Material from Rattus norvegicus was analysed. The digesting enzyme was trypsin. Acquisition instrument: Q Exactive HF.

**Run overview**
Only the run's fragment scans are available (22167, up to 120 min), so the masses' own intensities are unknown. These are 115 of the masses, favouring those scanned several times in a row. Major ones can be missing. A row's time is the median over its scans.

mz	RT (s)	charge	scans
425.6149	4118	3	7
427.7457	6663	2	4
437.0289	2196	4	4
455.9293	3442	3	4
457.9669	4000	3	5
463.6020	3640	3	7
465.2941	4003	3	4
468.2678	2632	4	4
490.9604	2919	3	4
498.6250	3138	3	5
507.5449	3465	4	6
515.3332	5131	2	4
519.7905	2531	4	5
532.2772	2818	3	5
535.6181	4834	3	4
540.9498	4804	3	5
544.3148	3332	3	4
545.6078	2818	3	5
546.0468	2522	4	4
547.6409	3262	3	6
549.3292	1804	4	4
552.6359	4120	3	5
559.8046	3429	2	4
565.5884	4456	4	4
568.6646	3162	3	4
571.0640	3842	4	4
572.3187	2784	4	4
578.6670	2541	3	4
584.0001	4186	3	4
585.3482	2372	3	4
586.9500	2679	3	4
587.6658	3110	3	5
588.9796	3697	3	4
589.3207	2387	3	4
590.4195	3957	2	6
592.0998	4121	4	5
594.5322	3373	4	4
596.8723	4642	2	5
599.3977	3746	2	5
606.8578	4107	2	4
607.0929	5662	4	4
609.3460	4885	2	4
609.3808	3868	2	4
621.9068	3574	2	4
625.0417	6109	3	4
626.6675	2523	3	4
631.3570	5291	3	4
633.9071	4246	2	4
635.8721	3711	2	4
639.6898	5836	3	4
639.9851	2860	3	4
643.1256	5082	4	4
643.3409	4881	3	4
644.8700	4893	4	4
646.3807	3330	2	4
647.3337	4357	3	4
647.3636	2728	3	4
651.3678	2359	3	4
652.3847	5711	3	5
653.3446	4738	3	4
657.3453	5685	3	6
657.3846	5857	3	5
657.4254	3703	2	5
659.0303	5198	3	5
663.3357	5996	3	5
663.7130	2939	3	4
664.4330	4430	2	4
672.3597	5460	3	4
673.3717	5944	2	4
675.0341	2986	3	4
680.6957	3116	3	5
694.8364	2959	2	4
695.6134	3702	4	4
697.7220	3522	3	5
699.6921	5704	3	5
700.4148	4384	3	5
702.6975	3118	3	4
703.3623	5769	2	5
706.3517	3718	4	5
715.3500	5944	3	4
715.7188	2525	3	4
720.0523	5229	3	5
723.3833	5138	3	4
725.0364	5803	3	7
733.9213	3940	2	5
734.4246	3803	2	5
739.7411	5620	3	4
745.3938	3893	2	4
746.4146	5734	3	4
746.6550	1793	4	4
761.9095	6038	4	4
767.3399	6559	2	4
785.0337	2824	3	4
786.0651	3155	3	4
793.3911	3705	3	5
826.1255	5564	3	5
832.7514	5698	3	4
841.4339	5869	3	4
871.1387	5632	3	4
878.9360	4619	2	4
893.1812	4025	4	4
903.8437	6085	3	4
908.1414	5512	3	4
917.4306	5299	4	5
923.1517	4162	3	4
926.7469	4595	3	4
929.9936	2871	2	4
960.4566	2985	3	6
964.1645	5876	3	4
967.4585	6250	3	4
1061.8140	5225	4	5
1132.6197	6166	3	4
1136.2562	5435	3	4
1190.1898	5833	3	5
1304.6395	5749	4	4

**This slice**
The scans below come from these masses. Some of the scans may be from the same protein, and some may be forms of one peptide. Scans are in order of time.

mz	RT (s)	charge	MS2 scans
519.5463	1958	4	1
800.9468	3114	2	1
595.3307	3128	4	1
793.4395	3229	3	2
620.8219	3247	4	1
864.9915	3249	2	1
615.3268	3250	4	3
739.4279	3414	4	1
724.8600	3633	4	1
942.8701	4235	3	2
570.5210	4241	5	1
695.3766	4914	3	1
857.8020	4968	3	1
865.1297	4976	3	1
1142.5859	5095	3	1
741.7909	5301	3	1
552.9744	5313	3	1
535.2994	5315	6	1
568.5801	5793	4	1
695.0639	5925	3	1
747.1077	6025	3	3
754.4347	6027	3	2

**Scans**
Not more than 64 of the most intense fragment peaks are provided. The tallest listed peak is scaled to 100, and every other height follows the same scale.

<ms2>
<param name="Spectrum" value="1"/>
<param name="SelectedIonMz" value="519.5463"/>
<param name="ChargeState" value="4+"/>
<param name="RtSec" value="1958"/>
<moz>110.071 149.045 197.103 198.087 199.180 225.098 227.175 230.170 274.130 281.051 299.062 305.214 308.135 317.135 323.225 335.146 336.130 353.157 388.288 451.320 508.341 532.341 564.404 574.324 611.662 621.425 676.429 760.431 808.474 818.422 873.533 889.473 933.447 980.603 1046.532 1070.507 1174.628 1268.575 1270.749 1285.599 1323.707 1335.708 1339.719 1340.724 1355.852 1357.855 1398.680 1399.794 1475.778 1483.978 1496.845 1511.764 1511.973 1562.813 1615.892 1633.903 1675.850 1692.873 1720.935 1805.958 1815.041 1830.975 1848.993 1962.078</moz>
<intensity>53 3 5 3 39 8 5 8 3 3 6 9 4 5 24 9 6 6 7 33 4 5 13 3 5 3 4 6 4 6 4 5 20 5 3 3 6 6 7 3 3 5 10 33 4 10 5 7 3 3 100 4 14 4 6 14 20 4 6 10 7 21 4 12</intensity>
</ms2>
Best match: (tmtpro)-LIQSHPESAEDLK(tmtpro)
How sure: strong
Other candidates: -
From: Spectrin alpha chain, non-erythrocytic 1 (Sptan1, P16086)
Ion assignments:
110.07 imm. H
305.21 tag ion
451.32 y1
564.40 y2
808.47 y4
1174.63 y8-H2O
1511.76 b11

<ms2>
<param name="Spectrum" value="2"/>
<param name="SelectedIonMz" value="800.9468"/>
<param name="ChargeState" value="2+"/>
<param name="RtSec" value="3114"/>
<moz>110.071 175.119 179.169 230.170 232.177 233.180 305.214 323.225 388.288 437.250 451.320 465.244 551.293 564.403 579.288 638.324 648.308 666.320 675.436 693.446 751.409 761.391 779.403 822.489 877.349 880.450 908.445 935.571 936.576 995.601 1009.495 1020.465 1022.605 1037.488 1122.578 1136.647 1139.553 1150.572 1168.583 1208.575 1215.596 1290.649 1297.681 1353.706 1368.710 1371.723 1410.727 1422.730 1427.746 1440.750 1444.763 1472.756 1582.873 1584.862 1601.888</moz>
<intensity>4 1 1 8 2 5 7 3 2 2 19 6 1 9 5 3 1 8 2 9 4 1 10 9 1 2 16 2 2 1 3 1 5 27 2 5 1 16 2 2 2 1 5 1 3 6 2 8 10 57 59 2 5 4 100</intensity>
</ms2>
Best match: (tmtpro)-C(cam)NSLEEIK(tmtpro)
How sure: very strong
Other candidates: -
From: Spectrin alpha chain, non-erythrocytic 1 (Sptan1, P16086)
Ion assignments:
305.21 tag ion
437.25 a1
451.32 y1
465.24 b1
551.29 a2
564.40 y2
579.29 b2
638.32 a3
648.31 b3-H2O
666.32 b3
675.44 y3-H2O
693.45 y3
751.41 a4
761.39 b4-H2O
779.40 b4
822.49 y4
880.45 a5
908.45 b5
935.57 y5
1009.50 a6
1020.47 b6-NH3
1022.61 y6
1037.49 b6
1122.58 a7
1136.65 y7
1150.57 b7

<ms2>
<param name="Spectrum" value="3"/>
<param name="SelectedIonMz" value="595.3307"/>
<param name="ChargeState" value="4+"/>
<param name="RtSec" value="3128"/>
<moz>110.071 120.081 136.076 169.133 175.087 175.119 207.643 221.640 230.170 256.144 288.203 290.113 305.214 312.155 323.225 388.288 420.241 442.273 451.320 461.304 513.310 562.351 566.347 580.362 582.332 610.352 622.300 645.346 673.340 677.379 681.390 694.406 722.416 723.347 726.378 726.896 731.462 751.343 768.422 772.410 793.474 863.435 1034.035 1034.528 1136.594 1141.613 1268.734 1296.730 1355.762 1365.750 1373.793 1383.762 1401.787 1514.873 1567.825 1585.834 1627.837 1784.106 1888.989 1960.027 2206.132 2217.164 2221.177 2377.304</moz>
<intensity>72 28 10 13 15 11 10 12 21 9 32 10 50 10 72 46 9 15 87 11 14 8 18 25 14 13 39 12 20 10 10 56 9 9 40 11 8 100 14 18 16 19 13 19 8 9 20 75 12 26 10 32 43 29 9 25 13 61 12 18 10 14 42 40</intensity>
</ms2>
Best match: (tmtpro)-DSDELK(tmtpro)SW(ox)VNEK(tmtpro)
How sure: strong
Other candidates: -
From: Spectrin alpha chain, non-erythrocytic 1 (Sptan1, P16086)
Ion assignments:
305.21 tag ion
420.24 b1
451.32 y1
562.35 y2-H2O
580.36 y2
622.30 b3
677.38 y3-NH3
694.41 y3
722.42 int. K(tmtpro)SW(ox)
723.35 a4
751.34 b4
793.47 y4
1268.73 a6
1296.73 b6
1355.76 a7
1365.75 b7-H2O
1383.76 b7
1514.87 y7
1567.83 b8-H2O
1585.83 b8

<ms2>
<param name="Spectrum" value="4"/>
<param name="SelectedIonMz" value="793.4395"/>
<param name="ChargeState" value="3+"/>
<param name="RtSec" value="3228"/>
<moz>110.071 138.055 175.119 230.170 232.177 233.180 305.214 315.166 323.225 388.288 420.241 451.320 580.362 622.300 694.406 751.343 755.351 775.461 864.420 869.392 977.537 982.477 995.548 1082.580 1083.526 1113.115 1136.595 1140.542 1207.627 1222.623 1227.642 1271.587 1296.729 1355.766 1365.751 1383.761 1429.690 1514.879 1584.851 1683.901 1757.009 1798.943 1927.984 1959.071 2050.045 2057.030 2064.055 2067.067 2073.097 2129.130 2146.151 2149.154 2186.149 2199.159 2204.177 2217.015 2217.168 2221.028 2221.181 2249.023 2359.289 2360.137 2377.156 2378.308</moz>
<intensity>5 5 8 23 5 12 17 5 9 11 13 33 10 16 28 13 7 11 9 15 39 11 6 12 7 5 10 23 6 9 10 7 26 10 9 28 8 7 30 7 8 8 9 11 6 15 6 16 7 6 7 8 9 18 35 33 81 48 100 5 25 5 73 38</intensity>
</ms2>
The same neutral mass as scan 3, at another charge, but 2 min later. Shared peaks include that scan's b3, b4, b6, b7, y1, y2, y3 and y7.
Best match: (tmtpro)-DSDELK(tmtpro)SW(ox)VNEK(tmtpro)
How sure: moderate
Other candidates: -
From: Spectrin alpha chain, non-erythrocytic 1 (Sptan1, P16086), if the peptide is right
Ion assignments:
305.21 tag ion
420.24 b1
451.32 y1
580.36 y2
622.30 b3
694.41 y3
751.34 b4
775.46 y4-H2O
864.42 b5
977.54 y5-H2O
995.55 y5
1082.58 y6
1296.73 b6
1355.77 a7
1365.75 b7-H2O
1383.76 b7
1514.88 y7
1757.01 y9
1798.94 b10
1927.98 b11
1959.07 y11
2378.31 parent

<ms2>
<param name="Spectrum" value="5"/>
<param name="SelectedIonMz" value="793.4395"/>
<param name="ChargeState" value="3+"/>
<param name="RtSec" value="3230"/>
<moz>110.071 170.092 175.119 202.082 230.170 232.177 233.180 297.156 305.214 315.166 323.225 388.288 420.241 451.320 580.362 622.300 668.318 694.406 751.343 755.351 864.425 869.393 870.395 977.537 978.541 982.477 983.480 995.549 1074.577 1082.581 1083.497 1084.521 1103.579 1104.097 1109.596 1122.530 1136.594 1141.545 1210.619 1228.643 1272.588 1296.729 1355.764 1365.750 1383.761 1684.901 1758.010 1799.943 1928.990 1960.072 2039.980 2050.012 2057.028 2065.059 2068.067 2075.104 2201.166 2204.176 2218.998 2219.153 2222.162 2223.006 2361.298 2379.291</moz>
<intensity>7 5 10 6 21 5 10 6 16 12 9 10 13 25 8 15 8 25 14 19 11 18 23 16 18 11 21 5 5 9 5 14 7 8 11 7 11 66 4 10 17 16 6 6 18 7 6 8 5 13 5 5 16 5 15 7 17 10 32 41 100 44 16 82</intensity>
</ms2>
Same neutral mass as scan 3, in a different charge state, but 2 min later. Shared peaks include scan 3's b1, b3, b4, b6, b7, y1, y2 and y3.
Best match: (tmtpro)-DSDELK(tmtpro)SW(ox)VNEK(tmtpro)
How sure: moderate
Other candidates: -
From: Spectrin alpha chain, non-erythrocytic 1 (Sptan1, P16086), if the peptide is right
Ion assignments:
305.21 tag ion
420.24 b1
451.32 y1
580.36 y2
622.30 b3
694.41 y3
751.34 b4
864.43 b5
977.54 y5-H2O
978.54 y5-H2O iso1
995.55 y5
1082.58 y6
1296.73 b6
1355.76 a7
1365.75 b7-H2O
1383.76 b7
1684.90 b9

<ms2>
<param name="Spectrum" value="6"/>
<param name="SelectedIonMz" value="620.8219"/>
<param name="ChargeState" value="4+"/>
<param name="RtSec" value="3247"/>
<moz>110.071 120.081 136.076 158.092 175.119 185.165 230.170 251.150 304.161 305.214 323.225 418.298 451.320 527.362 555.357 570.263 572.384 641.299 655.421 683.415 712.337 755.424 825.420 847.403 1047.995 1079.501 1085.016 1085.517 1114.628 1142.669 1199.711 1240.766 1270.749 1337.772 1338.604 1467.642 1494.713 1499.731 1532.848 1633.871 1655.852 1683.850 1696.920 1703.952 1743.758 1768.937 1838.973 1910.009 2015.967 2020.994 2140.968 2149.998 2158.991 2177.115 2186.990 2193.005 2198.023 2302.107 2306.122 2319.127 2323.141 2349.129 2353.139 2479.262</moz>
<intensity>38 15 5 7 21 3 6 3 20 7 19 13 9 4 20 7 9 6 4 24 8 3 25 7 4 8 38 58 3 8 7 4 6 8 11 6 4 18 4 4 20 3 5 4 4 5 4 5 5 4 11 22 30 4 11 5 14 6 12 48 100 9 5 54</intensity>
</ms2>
Best match: (tmtpro)-K(tmtpro)FEEFQTDLAAHEER, carrying a sodium ion in place of a proton (+21.982 Da) at an undetermined site
How sure: strong
Other candidates: -
From: Spectrin alpha chain, non-erythrocytic 1 (Sptan1, P16086)
Ion assignments:
110.07 imm. H
120.08 imm. F
158.09 y1-NH3
175.12 y1
304.16 y2
305.21 tag ion
570.26 y4
641.30 y5
712.34 y6
825.42 y7
1142.67 b4
1338.60 y11
1467.64 y12
1655.85 b8
1743.76 y14
1768.94 b9
2177.12 b13

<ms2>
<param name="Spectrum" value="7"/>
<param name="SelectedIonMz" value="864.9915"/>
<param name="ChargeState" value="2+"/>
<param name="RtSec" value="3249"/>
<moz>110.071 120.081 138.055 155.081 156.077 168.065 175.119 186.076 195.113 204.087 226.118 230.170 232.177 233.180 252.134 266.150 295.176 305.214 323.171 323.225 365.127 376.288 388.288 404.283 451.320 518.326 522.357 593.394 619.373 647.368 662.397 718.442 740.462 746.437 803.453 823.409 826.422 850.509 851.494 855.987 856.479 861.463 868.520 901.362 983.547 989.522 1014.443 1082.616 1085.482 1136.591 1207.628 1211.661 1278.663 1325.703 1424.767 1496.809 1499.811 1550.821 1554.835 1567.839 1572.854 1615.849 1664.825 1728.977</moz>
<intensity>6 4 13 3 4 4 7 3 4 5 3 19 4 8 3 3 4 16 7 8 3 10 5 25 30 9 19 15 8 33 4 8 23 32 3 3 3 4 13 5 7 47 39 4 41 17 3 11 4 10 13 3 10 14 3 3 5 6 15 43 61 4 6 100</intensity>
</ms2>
Best match: (tmtpro)-VNEVN(deam)QFAAK(tmtpro)
How sure: very strong
Other candidates: -
From: Spectrin alpha chain, non-erythrocytic 1 (Sptan1, P16086)
Ion assignments:
120.08 imm. F
305.21 tag ion
376.29 a1
404.28 b1
451.32 y1
518.33 b2
522.36 y2
593.39 y3
619.37 a3
647.37 b3
718.44 a4
740.46 y4
746.44 b4
851.49 y5-NH3
855.99 parent-H2O++
856.48 parent-NH3++
861.46 b5
868.52 y5
983.55 y6
989.52 b6
1082.62 y7
1136.59 b7
1207.63 b8
1211.66 y8
1278.66 b9
1325.70 y9
1728.98 parent

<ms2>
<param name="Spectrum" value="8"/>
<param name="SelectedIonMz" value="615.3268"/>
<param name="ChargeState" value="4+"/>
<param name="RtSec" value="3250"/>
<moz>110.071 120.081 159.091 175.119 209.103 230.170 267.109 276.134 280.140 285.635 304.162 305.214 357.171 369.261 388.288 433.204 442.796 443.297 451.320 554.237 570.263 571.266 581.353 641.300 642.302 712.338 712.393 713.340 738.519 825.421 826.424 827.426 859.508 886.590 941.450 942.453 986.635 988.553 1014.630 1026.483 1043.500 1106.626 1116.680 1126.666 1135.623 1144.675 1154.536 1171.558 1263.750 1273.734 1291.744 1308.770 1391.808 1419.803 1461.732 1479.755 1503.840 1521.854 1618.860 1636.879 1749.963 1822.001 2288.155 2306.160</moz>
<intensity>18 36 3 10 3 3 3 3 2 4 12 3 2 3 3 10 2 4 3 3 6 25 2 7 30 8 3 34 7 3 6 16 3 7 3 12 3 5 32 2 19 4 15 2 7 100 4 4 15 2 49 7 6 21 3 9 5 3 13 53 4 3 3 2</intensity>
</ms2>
Against scan 6, this peptide measures about 21.98 Da lighter. Recurring here: scan 6's y1, y2, y4, y5, y6 and y7.
Best match: (tmtpro)-K(tmtpro)FEEFQTDLAAHEER
How sure: very strong
Other candidates: -
From: Spectrin alpha chain, non-erythrocytic 1 (Sptan1, P16086)
Ion assignments:
110.07 imm. H
120.08 imm. F
175.12 y1
285.64 y4++
304.16 y2
305.21 tag ion
369.26 b1++
433.20 y3
442.80 b2++
570.26 y4
641.30 y5
712.34 y6
825.42 y7

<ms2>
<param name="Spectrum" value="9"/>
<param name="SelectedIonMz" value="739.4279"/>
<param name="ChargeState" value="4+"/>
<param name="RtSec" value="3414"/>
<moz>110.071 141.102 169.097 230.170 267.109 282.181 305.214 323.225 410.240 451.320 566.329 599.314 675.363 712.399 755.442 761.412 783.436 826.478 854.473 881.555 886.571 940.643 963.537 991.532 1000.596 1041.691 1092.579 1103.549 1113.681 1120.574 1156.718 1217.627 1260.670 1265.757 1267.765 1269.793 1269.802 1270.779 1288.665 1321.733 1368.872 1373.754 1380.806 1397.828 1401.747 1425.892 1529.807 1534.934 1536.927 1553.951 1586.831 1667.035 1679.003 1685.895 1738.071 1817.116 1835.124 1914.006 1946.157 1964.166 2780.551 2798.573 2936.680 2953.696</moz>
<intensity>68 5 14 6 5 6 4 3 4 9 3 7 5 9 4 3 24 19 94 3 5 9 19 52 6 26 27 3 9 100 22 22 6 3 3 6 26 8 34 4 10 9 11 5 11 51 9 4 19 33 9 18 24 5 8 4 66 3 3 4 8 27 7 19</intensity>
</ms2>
Best match: RLEAELAAHEPAIQGVLDTGK(tmtpro)K(tmtpro)
How sure: very strong
Other candidates: -
From: Spectrin alpha chain, non-erythrocytic 1 (Sptan1, P16086)
Ion assignments:
110.07 imm. H
141.10 int. PA-CO
169.10 int. PA
267.11 int. HE
282.18 int. PAI
305.21 tag ion
410.24 int. PAIQ
451.32 y1
566.33 int. PAIQGV
599.31 b5
712.40 b6
755.44 a7
783.44 b7
826.48 a8
854.47 b8
940.64 y3
963.54 a9
991.53 b9
1041.69 y4
1092.58 a10
1103.55 b10-NH3
1120.57 b10
1156.72 y5
1217.63 b11
1260.67 a12
1269.80 y6
1288.67 b12
1368.87 y7
1373.75 a13
1401.75 b13
1425.89 y8
1529.81 b14
1536.93 y9-NH3
1553.95 y9
1586.83 b15
1667.04 y10
1685.90 b16
1738.07 y11
1817.12 y12-H2O
1835.12 y12
1914.01 b18
1946.16 y13-H2O
1964.17 y13
2798.57 y21

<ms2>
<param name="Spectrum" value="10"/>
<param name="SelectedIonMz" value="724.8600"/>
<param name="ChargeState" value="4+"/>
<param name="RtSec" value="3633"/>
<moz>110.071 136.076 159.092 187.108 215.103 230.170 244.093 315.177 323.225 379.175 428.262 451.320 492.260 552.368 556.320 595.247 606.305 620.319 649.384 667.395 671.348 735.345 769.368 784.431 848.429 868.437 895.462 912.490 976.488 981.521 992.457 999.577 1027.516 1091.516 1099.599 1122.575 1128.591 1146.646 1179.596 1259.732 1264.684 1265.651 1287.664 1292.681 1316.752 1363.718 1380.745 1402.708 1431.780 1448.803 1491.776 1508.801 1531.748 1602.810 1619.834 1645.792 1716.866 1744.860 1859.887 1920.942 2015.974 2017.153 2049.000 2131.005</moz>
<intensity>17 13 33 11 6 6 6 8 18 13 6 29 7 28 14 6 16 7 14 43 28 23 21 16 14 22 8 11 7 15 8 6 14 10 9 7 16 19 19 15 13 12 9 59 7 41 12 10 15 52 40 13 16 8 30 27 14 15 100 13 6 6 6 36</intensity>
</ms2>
Best match: (tmtpro)-YTEHSTVGLAQQWDQLDQLGM(ox)R
How sure: very strong
Other candidates: -
From: Spectrin alpha chain, non-erythrocytic 1 (Sptan1, P16086)
Ion assignments:
110.07 imm. H
136.08 imm. Y
159.09 imm. W
315.18 y3-CH4SO
379.18 y3
428.26 y4-CH4SO
492.26 y4
556.32 y5-CH4SO
620.32 y5
671.35 y6-CH4SO
735.35 y6
784.43 y7-CH4SO
848.43 y7
912.49 y8-CH4SO
976.49 y8
1027.52 y9-CH4SO
1091.52 y9
1122.58 b7
1179.60 b8
1264.68 a9
1292.68 b9
1363.72 b10
1491.78 b11
1602.81 b12-NH3
1619.83 b12
1920.94 b14
2049.00 b15

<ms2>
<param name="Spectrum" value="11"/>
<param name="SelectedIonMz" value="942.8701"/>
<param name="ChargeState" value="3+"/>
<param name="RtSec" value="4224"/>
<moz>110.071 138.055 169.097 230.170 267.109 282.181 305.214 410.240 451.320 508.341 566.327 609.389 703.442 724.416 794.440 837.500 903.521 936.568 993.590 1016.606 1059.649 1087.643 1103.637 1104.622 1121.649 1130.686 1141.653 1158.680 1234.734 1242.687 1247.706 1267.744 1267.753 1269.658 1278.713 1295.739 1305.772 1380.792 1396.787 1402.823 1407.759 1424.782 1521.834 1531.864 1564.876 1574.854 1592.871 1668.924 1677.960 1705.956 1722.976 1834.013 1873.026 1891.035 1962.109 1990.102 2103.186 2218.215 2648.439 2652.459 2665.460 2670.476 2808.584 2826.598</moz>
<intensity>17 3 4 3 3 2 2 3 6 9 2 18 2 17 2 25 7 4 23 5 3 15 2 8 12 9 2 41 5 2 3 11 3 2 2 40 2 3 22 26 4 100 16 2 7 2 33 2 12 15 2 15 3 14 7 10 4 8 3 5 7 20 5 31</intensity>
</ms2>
Best match: (tmtpro)-RLEAELAAHEPAIQGVLDTGK(tmtpro)
How sure: very strong
Other candidates: -
From: Spectrin alpha chain, non-erythrocytic 1 (Sptan1, P16086)
Ion assignments:
110.07 imm. H
169.10 int. PA
267.11 int. HE
282.18 int. PAI
305.21 tag ion
410.24 int. PAIQ
451.32 y1
508.34 y2
566.33 int. PAIQGV
609.39 y3
703.44 b3
724.42 y4
837.50 y5
903.52 b5
936.57 y6
993.59 y7
1016.61 b6
1059.65 a7
1087.64 b7
1103.64 y8-H2O
1104.62 y8-NH3
1121.65 y8
1130.69 a8
1141.65 b8-NH3
1158.68 b8
1234.73 y9
1267.74 a9
1278.71 b9-NH3
1295.74 b9
1305.77 y10
1396.79 a10
1402.82 y11
1407.76 b10-NH3
1424.78 b10
1521.83 b11
1531.86 y12
1564.88 a12
1574.85 b12-H2O
1592.87 b12
1668.92 y13
1677.96 a13
1705.96 b13
1834.01 b14
1873.03 b15-H2O
1891.04 b15
1962.11 a16
1990.10 b16
2103.19 b17
2218.22 b18
2826.60 parent

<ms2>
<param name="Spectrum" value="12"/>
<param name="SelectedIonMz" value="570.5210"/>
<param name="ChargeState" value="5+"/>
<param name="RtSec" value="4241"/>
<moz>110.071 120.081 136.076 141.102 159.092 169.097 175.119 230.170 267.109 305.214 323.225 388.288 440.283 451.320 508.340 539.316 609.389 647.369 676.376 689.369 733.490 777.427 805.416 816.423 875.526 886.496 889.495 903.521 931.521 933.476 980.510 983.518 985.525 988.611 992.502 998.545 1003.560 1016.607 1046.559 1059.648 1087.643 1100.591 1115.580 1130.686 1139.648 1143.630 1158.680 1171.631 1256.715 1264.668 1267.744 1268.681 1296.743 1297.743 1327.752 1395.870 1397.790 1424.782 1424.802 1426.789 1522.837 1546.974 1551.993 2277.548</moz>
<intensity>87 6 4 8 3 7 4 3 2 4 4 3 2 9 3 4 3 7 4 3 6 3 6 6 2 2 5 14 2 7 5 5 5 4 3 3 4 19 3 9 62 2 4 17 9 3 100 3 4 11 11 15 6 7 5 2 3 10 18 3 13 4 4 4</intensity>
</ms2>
Relative to scan 11, the neutral mass is about 21.98 Da heavier. Recurring here: that scan's b5, b6, b7, b8, b10, y1, y2 and y3. Shifted by that mass: that scan's y8 to 1143.63, y9 to 1256.72, y10 to 1327.75, y11 to 1424.80.
Best match: (tmtpro)-RLEAELAAHEPAIQGVLDTGK(tmtpro) and a sodium ion in place of a proton (+21.982 Da), position not fixed by the fragments
How sure: strong
Other candidates: -
From: Spectrin alpha chain, non-erythrocytic 1 (Sptan1, P16086)
Ion assignments:
110.07 imm. H
141.10 int. PA-CO
169.10 int. PA
267.11 int. HE
305.21 tag ion
451.32 y1
508.34 y2
609.39 y3
777.43 y12++
875.53 a5
886.50 b5-NH3
903.52 b5
988.61 a6
998.55 y7-NH3
1016.61 b6
1059.65 a7
1087.64 b7
1130.69 a8
1143.63 y8
1158.68 b8
1256.72 y9
1327.75 y10
1424.78 b10
1424.80 y11

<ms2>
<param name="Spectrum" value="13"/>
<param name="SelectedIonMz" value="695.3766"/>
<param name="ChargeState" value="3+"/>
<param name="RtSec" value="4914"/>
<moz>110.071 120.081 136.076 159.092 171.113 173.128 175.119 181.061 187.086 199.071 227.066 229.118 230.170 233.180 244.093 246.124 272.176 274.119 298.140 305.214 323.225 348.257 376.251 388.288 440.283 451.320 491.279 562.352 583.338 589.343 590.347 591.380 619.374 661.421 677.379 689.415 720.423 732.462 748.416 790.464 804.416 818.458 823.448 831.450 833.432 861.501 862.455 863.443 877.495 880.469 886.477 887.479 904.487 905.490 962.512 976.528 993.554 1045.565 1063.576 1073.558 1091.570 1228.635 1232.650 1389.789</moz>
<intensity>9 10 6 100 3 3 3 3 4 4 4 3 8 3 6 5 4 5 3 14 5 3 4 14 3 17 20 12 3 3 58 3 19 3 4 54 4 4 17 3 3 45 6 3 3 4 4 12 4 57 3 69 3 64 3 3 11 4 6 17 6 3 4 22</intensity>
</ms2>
Best match: (tmtpro)-ADVVESWIGEK(tmtpro)EN
How sure: very strong
Other candidates: -
From: Spectrin alpha chain, non-erythrocytic 1 (Sptan1, P16086)
Ion assignments:
159.09 imm. W
171.11 int. IG
229.12 int. VE
244.09 y2-H2O
246.12 int. SW-CO
274.12 int. SW
305.21 tag ion
348.26 a1
376.25 b1
491.28 b2
562.35 a3
590.35 b3
619.37 int. GEK(tmtpro)
661.42 a4
677.38 y3-NH3
689.42 b4
732.46 int. IGEK(tmtpro)
748.42 int. GEK(tmtpro)E
790.46 a5
818.46 b5
823.45 y4
862.46 y5-H2O
863.44 y5-NH3
877.50 a6
880.47 y5
887.48 b6-H2O
905.49 b6
976.53 b12++
993.55 y6
1063.58 a7
1073.56 b7-H2O
1091.57 b7

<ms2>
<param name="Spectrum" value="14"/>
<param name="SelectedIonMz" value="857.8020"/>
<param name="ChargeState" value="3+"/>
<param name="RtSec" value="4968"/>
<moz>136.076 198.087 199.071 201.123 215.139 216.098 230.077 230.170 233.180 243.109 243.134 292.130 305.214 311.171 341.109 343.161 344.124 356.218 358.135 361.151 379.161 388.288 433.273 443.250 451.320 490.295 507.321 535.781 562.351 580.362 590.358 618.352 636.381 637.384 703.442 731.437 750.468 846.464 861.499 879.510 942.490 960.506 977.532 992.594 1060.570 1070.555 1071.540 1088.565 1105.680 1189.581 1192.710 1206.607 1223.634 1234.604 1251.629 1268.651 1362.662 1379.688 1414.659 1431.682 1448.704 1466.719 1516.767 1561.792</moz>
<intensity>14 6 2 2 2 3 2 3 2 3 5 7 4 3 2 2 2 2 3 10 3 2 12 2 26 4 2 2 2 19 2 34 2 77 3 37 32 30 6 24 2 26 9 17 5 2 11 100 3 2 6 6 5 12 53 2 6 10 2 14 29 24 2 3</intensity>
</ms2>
Best match: (tmtpro)-QGQIDNQYQSLLELGEK(tmtpro)
How sure: very strong
Other candidates: -
From: a variant or close relative of Spectrin alpha chain, non-erythrocytic 1 (Sptan1, P16086)
Ion assignments:
136.08 imm. Y
198.09 int. QS-H2O
201.12 int. SL
215.14 int. LE-CO
216.10 int. QS
230.08 int. DN
243.11 int. NQ
243.13 int. LE
292.13 int. QY
305.21 tag ion
343.16 int. IDN
356.22 int. LLE
358.14 int. DNQ
361.15 int. YQS-H2O
379.16 int. YQS
433.27 b1
443.25 int. SLLE
451.32 y1
490.30 b2
562.35 y2-H2O
580.36 y2
590.36 a3
618.35 b3
637.38 y3
703.44 a4
731.44 b4
750.47 y4
846.46 b5
861.50 y5-H2O
879.51 y5
942.49 b6-H2O
960.51 b6
977.53 y14++
992.59 y6
1060.57 a7
1070.56 b7-H2O
1071.54 b7-NH3
1088.57 b7
1105.68 y7
1192.71 y8
1223.63 a8
1234.60 b8-NH3
1251.63 b8
1362.66 b9-NH3
1379.69 b9
1448.70 b10-H2O
1466.72 b10
1561.79 b11-H2O

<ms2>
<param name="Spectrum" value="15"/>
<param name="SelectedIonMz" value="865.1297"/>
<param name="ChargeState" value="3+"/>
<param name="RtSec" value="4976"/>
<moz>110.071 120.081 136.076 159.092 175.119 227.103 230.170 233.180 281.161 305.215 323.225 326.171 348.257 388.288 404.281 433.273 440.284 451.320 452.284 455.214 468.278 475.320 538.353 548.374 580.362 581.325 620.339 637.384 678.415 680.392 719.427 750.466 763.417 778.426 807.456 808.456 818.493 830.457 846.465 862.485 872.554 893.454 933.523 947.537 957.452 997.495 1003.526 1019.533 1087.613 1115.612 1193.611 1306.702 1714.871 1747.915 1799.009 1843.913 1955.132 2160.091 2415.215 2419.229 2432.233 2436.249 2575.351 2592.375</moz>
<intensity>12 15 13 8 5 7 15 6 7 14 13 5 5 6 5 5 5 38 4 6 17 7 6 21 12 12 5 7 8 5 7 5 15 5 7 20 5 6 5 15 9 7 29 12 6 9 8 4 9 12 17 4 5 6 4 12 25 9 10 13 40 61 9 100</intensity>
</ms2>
Best match: not identified

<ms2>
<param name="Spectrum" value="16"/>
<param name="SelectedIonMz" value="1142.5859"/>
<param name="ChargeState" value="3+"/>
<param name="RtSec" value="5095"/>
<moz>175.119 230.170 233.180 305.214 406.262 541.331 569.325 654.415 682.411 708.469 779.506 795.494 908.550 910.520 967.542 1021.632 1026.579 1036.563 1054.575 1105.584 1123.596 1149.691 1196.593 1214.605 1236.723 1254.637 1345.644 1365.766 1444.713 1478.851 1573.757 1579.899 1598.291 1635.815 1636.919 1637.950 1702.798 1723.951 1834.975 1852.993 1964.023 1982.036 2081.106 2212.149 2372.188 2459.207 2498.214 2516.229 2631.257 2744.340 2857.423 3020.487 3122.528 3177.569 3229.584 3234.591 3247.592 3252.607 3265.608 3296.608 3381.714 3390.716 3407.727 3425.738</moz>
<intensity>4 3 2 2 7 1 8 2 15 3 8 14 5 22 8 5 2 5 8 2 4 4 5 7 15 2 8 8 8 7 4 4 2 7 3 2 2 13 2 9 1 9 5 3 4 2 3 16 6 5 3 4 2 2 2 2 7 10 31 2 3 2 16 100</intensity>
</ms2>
Best match: (tmtpro)-TYLLDGSC(cam)MVEESGTLESQLEATK(tmtpro)R
How sure: very strong
Other candidates: -
From: Spectrin alpha chain, non-erythrocytic 1 (Sptan1, P16086)
Ion assignments:
175.12 y1
305.21 tag ion
406.26 b1
541.33 a2
569.33 b2
654.42 a3
682.41 b3
708.47 y3
779.51 y4
795.49 b4
908.55 y5
910.52 b5
967.54 b6
1021.63 y6
1026.58 a7
1036.56 b7-H2O
1054.58 b7
1149.69 y7
1196.59 b8-H2O
1214.61 b8
1236.72 y8
1345.64 b9
1365.77 y9
1444.71 b10
1478.85 y10
1573.76 b11
1579.90 y11
1636.92 y12
1702.80 b12
1723.95 y13
1834.98 y14-H2O
1852.99 y14
1964.02 y15-H2O
1982.04 y15
2081.11 y16
2212.15 y17
2372.19 y18
2459.21 y19
2498.21 y20-H2O
2516.23 y20
2631.26 y21
2744.34 y22
2857.42 y23
3020.49 y24
3234.59 b24-NH3
3425.74 parent

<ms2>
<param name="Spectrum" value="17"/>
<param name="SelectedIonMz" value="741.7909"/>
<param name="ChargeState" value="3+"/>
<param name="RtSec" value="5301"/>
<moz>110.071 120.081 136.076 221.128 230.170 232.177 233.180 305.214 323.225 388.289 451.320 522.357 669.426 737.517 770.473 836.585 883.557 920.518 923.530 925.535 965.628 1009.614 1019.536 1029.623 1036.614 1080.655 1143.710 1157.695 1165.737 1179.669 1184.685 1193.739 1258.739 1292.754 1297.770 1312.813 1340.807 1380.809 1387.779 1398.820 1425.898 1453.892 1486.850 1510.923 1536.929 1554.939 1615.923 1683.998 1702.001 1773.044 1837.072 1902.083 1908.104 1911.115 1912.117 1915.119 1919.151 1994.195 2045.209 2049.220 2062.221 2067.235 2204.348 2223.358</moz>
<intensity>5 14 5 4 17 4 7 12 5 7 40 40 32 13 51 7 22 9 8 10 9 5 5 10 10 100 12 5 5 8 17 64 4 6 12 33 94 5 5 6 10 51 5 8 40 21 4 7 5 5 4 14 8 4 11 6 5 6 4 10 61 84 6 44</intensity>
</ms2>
Best match: (tmtpro)-K(tmtpro)VEDLFLTFAK(tmtpro)
How sure: very strong
Other candidates: -
From: Spectrin alpha chain, non-erythrocytic 1 (Sptan1, P16086)
Ion assignments:
120.08 imm. F
305.21 tag ion
451.32 y1
522.36 y2
669.43 y3
737.52 b1
770.47 y4
836.59 b2
883.56 y5
965.63 b3
1080.66 b4
1143.71 y7
1165.74 a5
1193.74 b5
1258.74 y8
1312.81 a6
1340.81 b6
1387.78 y9
1425.90 a7
1453.89 b7
1486.85 y10
1536.93 b8-H2O
1554.94 b8
1684.00 b9-H2O
1702.00 b9
1773.04 b10
2223.36 parent

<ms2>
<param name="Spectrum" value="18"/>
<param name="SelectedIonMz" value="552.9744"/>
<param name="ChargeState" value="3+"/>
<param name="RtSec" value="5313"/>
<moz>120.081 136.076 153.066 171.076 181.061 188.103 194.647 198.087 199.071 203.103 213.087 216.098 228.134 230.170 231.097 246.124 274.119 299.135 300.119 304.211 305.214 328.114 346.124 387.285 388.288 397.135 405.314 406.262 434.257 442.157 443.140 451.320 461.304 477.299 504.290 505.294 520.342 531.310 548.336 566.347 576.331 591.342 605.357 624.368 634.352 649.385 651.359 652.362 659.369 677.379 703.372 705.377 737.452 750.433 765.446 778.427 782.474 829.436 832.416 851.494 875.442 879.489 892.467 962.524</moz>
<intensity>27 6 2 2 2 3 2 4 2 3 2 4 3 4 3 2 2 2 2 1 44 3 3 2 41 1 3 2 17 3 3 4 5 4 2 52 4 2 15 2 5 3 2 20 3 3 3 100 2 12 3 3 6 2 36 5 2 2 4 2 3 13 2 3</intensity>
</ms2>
Best match: (tmtpro)-EAFLNTED(-h2o)K(tmtpro)
How sure: strong
Other candidates: -
From: Spectrin alpha chain, non-erythrocytic 1 (Sptan1, P16086)
Ion assignments:
120.08 imm. F
188.10 int. NT-CO
198.09 int. NT-H2O
203.10 int. TE-CO
213.09 int. TE-H2O
216.10 int. NT
228.13 int. LN
231.10 int. TE
305.21 tag ion
328.11 int. TED(-h2o)
406.26 a1
434.26 b1
442.16 int. NTED(-h2o)
451.32 y1
477.30 a2
505.29 b2
531.31 y2-NH3
548.34 y2
624.37 a3
634.35 b3-H2O
652.36 b3
659.37 y3-H2O
677.38 y3
737.45 a4
765.45 b4
778.43 y4
851.49 a5
875.44 y5-NH3
879.49 b5
892.47 y5
962.52 b6-H2O

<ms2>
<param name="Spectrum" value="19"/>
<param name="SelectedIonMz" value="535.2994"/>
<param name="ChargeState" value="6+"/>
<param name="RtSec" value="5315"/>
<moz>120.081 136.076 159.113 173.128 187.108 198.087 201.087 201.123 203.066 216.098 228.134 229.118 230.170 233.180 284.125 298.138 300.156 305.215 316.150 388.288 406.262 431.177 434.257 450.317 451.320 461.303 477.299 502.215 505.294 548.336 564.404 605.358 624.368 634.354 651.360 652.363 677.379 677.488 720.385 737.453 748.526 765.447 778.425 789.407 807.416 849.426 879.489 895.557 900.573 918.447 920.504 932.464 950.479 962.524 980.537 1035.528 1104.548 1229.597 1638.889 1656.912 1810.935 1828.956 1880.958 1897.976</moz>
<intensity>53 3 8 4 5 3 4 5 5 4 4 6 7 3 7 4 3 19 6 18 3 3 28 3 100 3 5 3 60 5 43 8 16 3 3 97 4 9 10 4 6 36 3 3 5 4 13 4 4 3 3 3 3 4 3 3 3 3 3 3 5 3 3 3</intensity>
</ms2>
Relative to scan 18, the neutral mass is about 1549.85 Da heavier. Recurring here: scan 18's b1, b2, b3, b4, b5 and y1.
Best match: (tmtpro)-EAFLNTEDK(tmtpro)GDSLDSVEALIK(tmtpro)
How sure: very strong
Other candidates: -
From: Spectrin alpha chain, non-erythrocytic 1 (Sptan1, P16086)
Ion assignments:
120.08 imm. F
159.11 int. SV-CO
173.13 int. SL-CO
187.11 int. SV
198.09 int. NT-H2O
201.09 int. EA
201.12 int. SL
203.07 int. DS
216.10 int. NT
228.13 int. LN
229.12 int. LD
298.14 int. DSL-H2O
300.16 int. VEA
305.22 tag ion
316.15 int. DSL
406.26 a1
431.18 int. DSLD
434.26 b1
451.32 y1
477.30 a2
505.29 b2
548.34 int. DK(tmtpro)
564.40 y2
605.36 int. DK(tmtpro)G
624.37 a3
634.35 b3-H2O
652.36 b3
677.38 int. EDK(tmtpro)
677.49 y3
720.39 int. DK(tmtpro)GD
737.45 a4
748.53 y4
765.45 b4
778.43 int. TEDK(tmtpro)
879.49 b5
962.52 b6-H2O
980.54 b6
1638.89 b9-H2O
1656.91 b9
1810.94 b11-H2O
1828.96 b11
1897.98 b12-H2O

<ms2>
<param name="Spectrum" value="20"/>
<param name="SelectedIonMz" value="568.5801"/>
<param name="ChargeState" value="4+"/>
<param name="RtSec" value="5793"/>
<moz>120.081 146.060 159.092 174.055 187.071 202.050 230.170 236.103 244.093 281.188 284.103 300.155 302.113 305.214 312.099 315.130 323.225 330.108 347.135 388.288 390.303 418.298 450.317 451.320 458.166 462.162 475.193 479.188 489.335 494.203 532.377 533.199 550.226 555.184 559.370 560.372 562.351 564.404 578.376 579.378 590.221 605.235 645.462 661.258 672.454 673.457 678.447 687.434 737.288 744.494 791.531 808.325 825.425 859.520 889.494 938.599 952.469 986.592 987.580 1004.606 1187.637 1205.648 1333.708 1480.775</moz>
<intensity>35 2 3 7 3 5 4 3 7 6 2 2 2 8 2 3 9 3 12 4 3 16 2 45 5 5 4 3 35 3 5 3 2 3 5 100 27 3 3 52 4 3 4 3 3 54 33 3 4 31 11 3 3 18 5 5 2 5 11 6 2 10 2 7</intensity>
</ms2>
Best match: (tmtpro)-LAALADQW(diox)QFLVQK(tmtpro)
How sure: strong
Other candidates: -
From: Spectrin alpha chain, non-erythrocytic 1 (Sptan1, P16086)
Ion assignments:
120.08 imm. F
159.09 imm. W
187.07 int. AD
244.09 int. DQ
300.16 int. LAD
305.21 tag ion
315.13 int. ADQ
347.14 int. QW(diox)
390.30 a1
418.30 b1
451.32 y1
462.16 int. DQW(diox)
475.19 int. QW(diox)Q
489.34 b2
494.20 int. W(diox)QF
532.38 a3
533.20 int. ADQW(diox)
560.37 b3
562.35 y2-NH3
579.38 y2
590.22 int. DQW(diox)Q
645.46 a4
673.46 b4
678.45 y3
744.49 b5
791.53 y4
859.52 b6
938.60 y5
987.58 b7
1187.64 b8-H2O
1205.65 b8
1333.71 b9
1480.78 b10

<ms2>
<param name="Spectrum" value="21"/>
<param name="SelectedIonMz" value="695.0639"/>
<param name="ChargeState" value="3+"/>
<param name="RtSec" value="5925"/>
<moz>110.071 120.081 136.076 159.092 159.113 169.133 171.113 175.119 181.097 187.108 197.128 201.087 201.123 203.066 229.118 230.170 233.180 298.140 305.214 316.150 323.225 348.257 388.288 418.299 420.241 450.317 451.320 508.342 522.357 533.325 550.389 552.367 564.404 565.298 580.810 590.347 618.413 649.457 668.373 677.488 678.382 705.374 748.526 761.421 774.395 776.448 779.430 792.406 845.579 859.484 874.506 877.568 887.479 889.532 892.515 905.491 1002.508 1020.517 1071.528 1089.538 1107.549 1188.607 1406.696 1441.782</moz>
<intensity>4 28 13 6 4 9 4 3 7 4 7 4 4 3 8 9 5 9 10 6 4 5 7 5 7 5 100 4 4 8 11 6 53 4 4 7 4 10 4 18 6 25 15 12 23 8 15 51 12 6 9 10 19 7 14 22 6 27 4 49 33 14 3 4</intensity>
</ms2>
Best match: (tmtpro)-DLGDSLDSVEALLK(tmtpro)
How sure: very strong
Other candidates: -
From: Spectrin alpha chain, non-erythrocytic 1 (Sptan1, P16086)
Ion assignments:
159.11 int. SV-CO
171.11 int. LG
187.11 int. SV
201.09 int. EA
201.12 int. SL
203.07 int. DS
229.12 int. LD
298.14 int. DSL-H2O
305.21 tag ion
316.15 int. DSL
420.24 b1
451.32 y1
533.33 b2
564.40 y2
590.35 b3
677.49 y3
705.37 b4
748.53 y4
774.40 b5-H2O
792.41 b5
877.57 y5
887.48 b6-H2O
905.49 b6
1002.51 b7-H2O
1020.52 b7
1089.54 b8-H2O
1107.55 b8
1188.61 b9-H2O
1406.70 b11

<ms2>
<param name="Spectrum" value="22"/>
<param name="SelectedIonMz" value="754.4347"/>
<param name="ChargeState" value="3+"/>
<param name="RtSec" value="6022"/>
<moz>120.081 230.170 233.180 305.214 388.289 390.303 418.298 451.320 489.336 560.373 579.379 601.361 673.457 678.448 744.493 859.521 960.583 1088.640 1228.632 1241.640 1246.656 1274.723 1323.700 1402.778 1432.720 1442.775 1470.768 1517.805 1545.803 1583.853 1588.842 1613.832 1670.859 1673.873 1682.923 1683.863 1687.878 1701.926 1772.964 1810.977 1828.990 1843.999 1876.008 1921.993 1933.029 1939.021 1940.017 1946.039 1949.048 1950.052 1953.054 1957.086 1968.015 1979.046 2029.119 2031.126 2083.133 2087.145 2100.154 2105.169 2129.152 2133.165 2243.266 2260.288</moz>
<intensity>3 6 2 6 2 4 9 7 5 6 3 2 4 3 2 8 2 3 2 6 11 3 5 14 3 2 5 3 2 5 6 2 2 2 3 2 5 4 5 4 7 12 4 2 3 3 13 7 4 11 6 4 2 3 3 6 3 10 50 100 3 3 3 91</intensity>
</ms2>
Best match: unassigned

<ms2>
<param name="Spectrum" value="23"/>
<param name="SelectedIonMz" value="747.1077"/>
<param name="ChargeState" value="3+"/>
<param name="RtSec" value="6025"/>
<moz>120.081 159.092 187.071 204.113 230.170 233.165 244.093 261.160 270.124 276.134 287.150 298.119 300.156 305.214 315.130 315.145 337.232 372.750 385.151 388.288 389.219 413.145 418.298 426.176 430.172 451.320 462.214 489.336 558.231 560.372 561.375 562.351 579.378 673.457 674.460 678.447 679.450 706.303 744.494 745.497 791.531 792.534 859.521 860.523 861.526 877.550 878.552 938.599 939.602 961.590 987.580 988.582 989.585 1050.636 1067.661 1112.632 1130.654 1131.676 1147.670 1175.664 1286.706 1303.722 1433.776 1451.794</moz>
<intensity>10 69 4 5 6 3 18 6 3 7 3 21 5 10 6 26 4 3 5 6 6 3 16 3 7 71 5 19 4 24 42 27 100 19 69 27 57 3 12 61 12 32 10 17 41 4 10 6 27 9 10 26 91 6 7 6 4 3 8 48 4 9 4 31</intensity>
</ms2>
Compared with scan 20, the neutral mass is about 31.99 Da lighter. The peaks in common include that scan's b5, b6, b7, y1, y2, y3, y4 and y5.
Best match: (tmtpro)-LAALADQWQFLVQK(tmtpro)
How sure: very strong
Other candidates: -
From: Spectrin alpha chain, non-erythrocytic 1 (Sptan1, P16086)
Ion assignments:
120.08 imm. F
159.09 imm. W
300.16 int. LAD
305.21 tag ion
315.13 int. ADQ
389.22 int. QFL
418.30 b1
430.17 int. DQW
451.32 y1
462.21 int. WQF
489.34 b2
558.23 int. DQWQ
560.37 b3
562.35 y2-NH3
579.38 y2
673.46 b4
678.45 y3
744.49 b5
791.53 y4
859.52 b6
938.60 y5
987.58 b7

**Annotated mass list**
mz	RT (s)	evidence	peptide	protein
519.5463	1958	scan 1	(tmtpro)-LIQSHPESAEDLK(tmtpro)	Sptan1
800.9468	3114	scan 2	(tmtpro)-C(cam)NSLEEIK(tmtpro)	Sptan1
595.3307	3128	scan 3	(tmtpro)-DSDELK(tmtpro)SW(ox)VNEK(tmtpro)	Sptan1
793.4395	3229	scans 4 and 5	(tmtpro)-DSDELK(tmtpro)SW(ox)VNEK(tmtpro) (uncertain)	Sptan1, if the peptide is right
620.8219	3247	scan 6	(tmtpro)-K(tmtpro)FEEFQTDLAAHEER with a sodium ion in place of a proton (+21.982 Da); the site is not settled	Sptan1
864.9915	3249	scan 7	(tmtpro)-VNEVN(deam)QFAAK(tmtpro)	Sptan1
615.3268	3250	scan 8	(tmtpro)-K(tmtpro)FEEFQTDLAAHEER	Sptan1
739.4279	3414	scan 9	RLEAELAAHEPAIQGVLDTGK(tmtpro)K(tmtpro)	Sptan1
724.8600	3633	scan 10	(tmtpro)-YTEHSTVGLAQQWDQLDQLGM(ox)R	Sptan1
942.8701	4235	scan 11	(tmtpro)-RLEAELAAHEPAIQGVLDTGK(tmtpro)	Sptan1
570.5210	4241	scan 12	(tmtpro)-RLEAELAAHEPAIQGVLDTGK(tmtpro) + a sodium ion in place of a proton (+21.982 Da) (site open)	Sptan1
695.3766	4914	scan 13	(tmtpro)-ADVVESWIGEK(tmtpro)EN	Sptan1
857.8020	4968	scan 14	(tmtpro)-QGQIDNQYQSLLELGEK(tmtpro)	a variant or close relative of Sptan1
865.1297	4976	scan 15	unassigned	-
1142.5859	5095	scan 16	(tmtpro)-TYLLDGSC(cam)MVEESGTLESQLEATK(tmtpro)R	Sptan1
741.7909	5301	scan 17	(tmtpro)-K(tmtpro)VEDLFLTFAK(tmtpro)	Sptan1
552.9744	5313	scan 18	(tmtpro)-EAFLNTED(-h2o)K(tmtpro)	Sptan1
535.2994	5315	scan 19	(tmtpro)-EAFLNTEDK(tmtpro)GDSLDSVEALIK(tmtpro)	Sptan1
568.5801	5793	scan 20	(tmtpro)-LAALADQW(diox)QFLVQK(tmtpro)	Sptan1
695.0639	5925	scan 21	(tmtpro)-DLGDSLDSVEALLK(tmtpro)	Sptan1
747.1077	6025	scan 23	(tmtpro)-LAALADQWQFLVQK(tmtpro)	Sptan1
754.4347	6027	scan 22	unassigned	-

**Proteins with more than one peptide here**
- Scans 1, 2, 3, 6, 7, 8, 9, 10, 11, 12, 13, 14, 16, 17, 18, 19, 20, 21 and 23: 16 peptides of Spectrin alpha chain, non-erythrocytic 1 (Sptan1, P16086) or of its close relatives. Scans 4 and 5 may belong here too.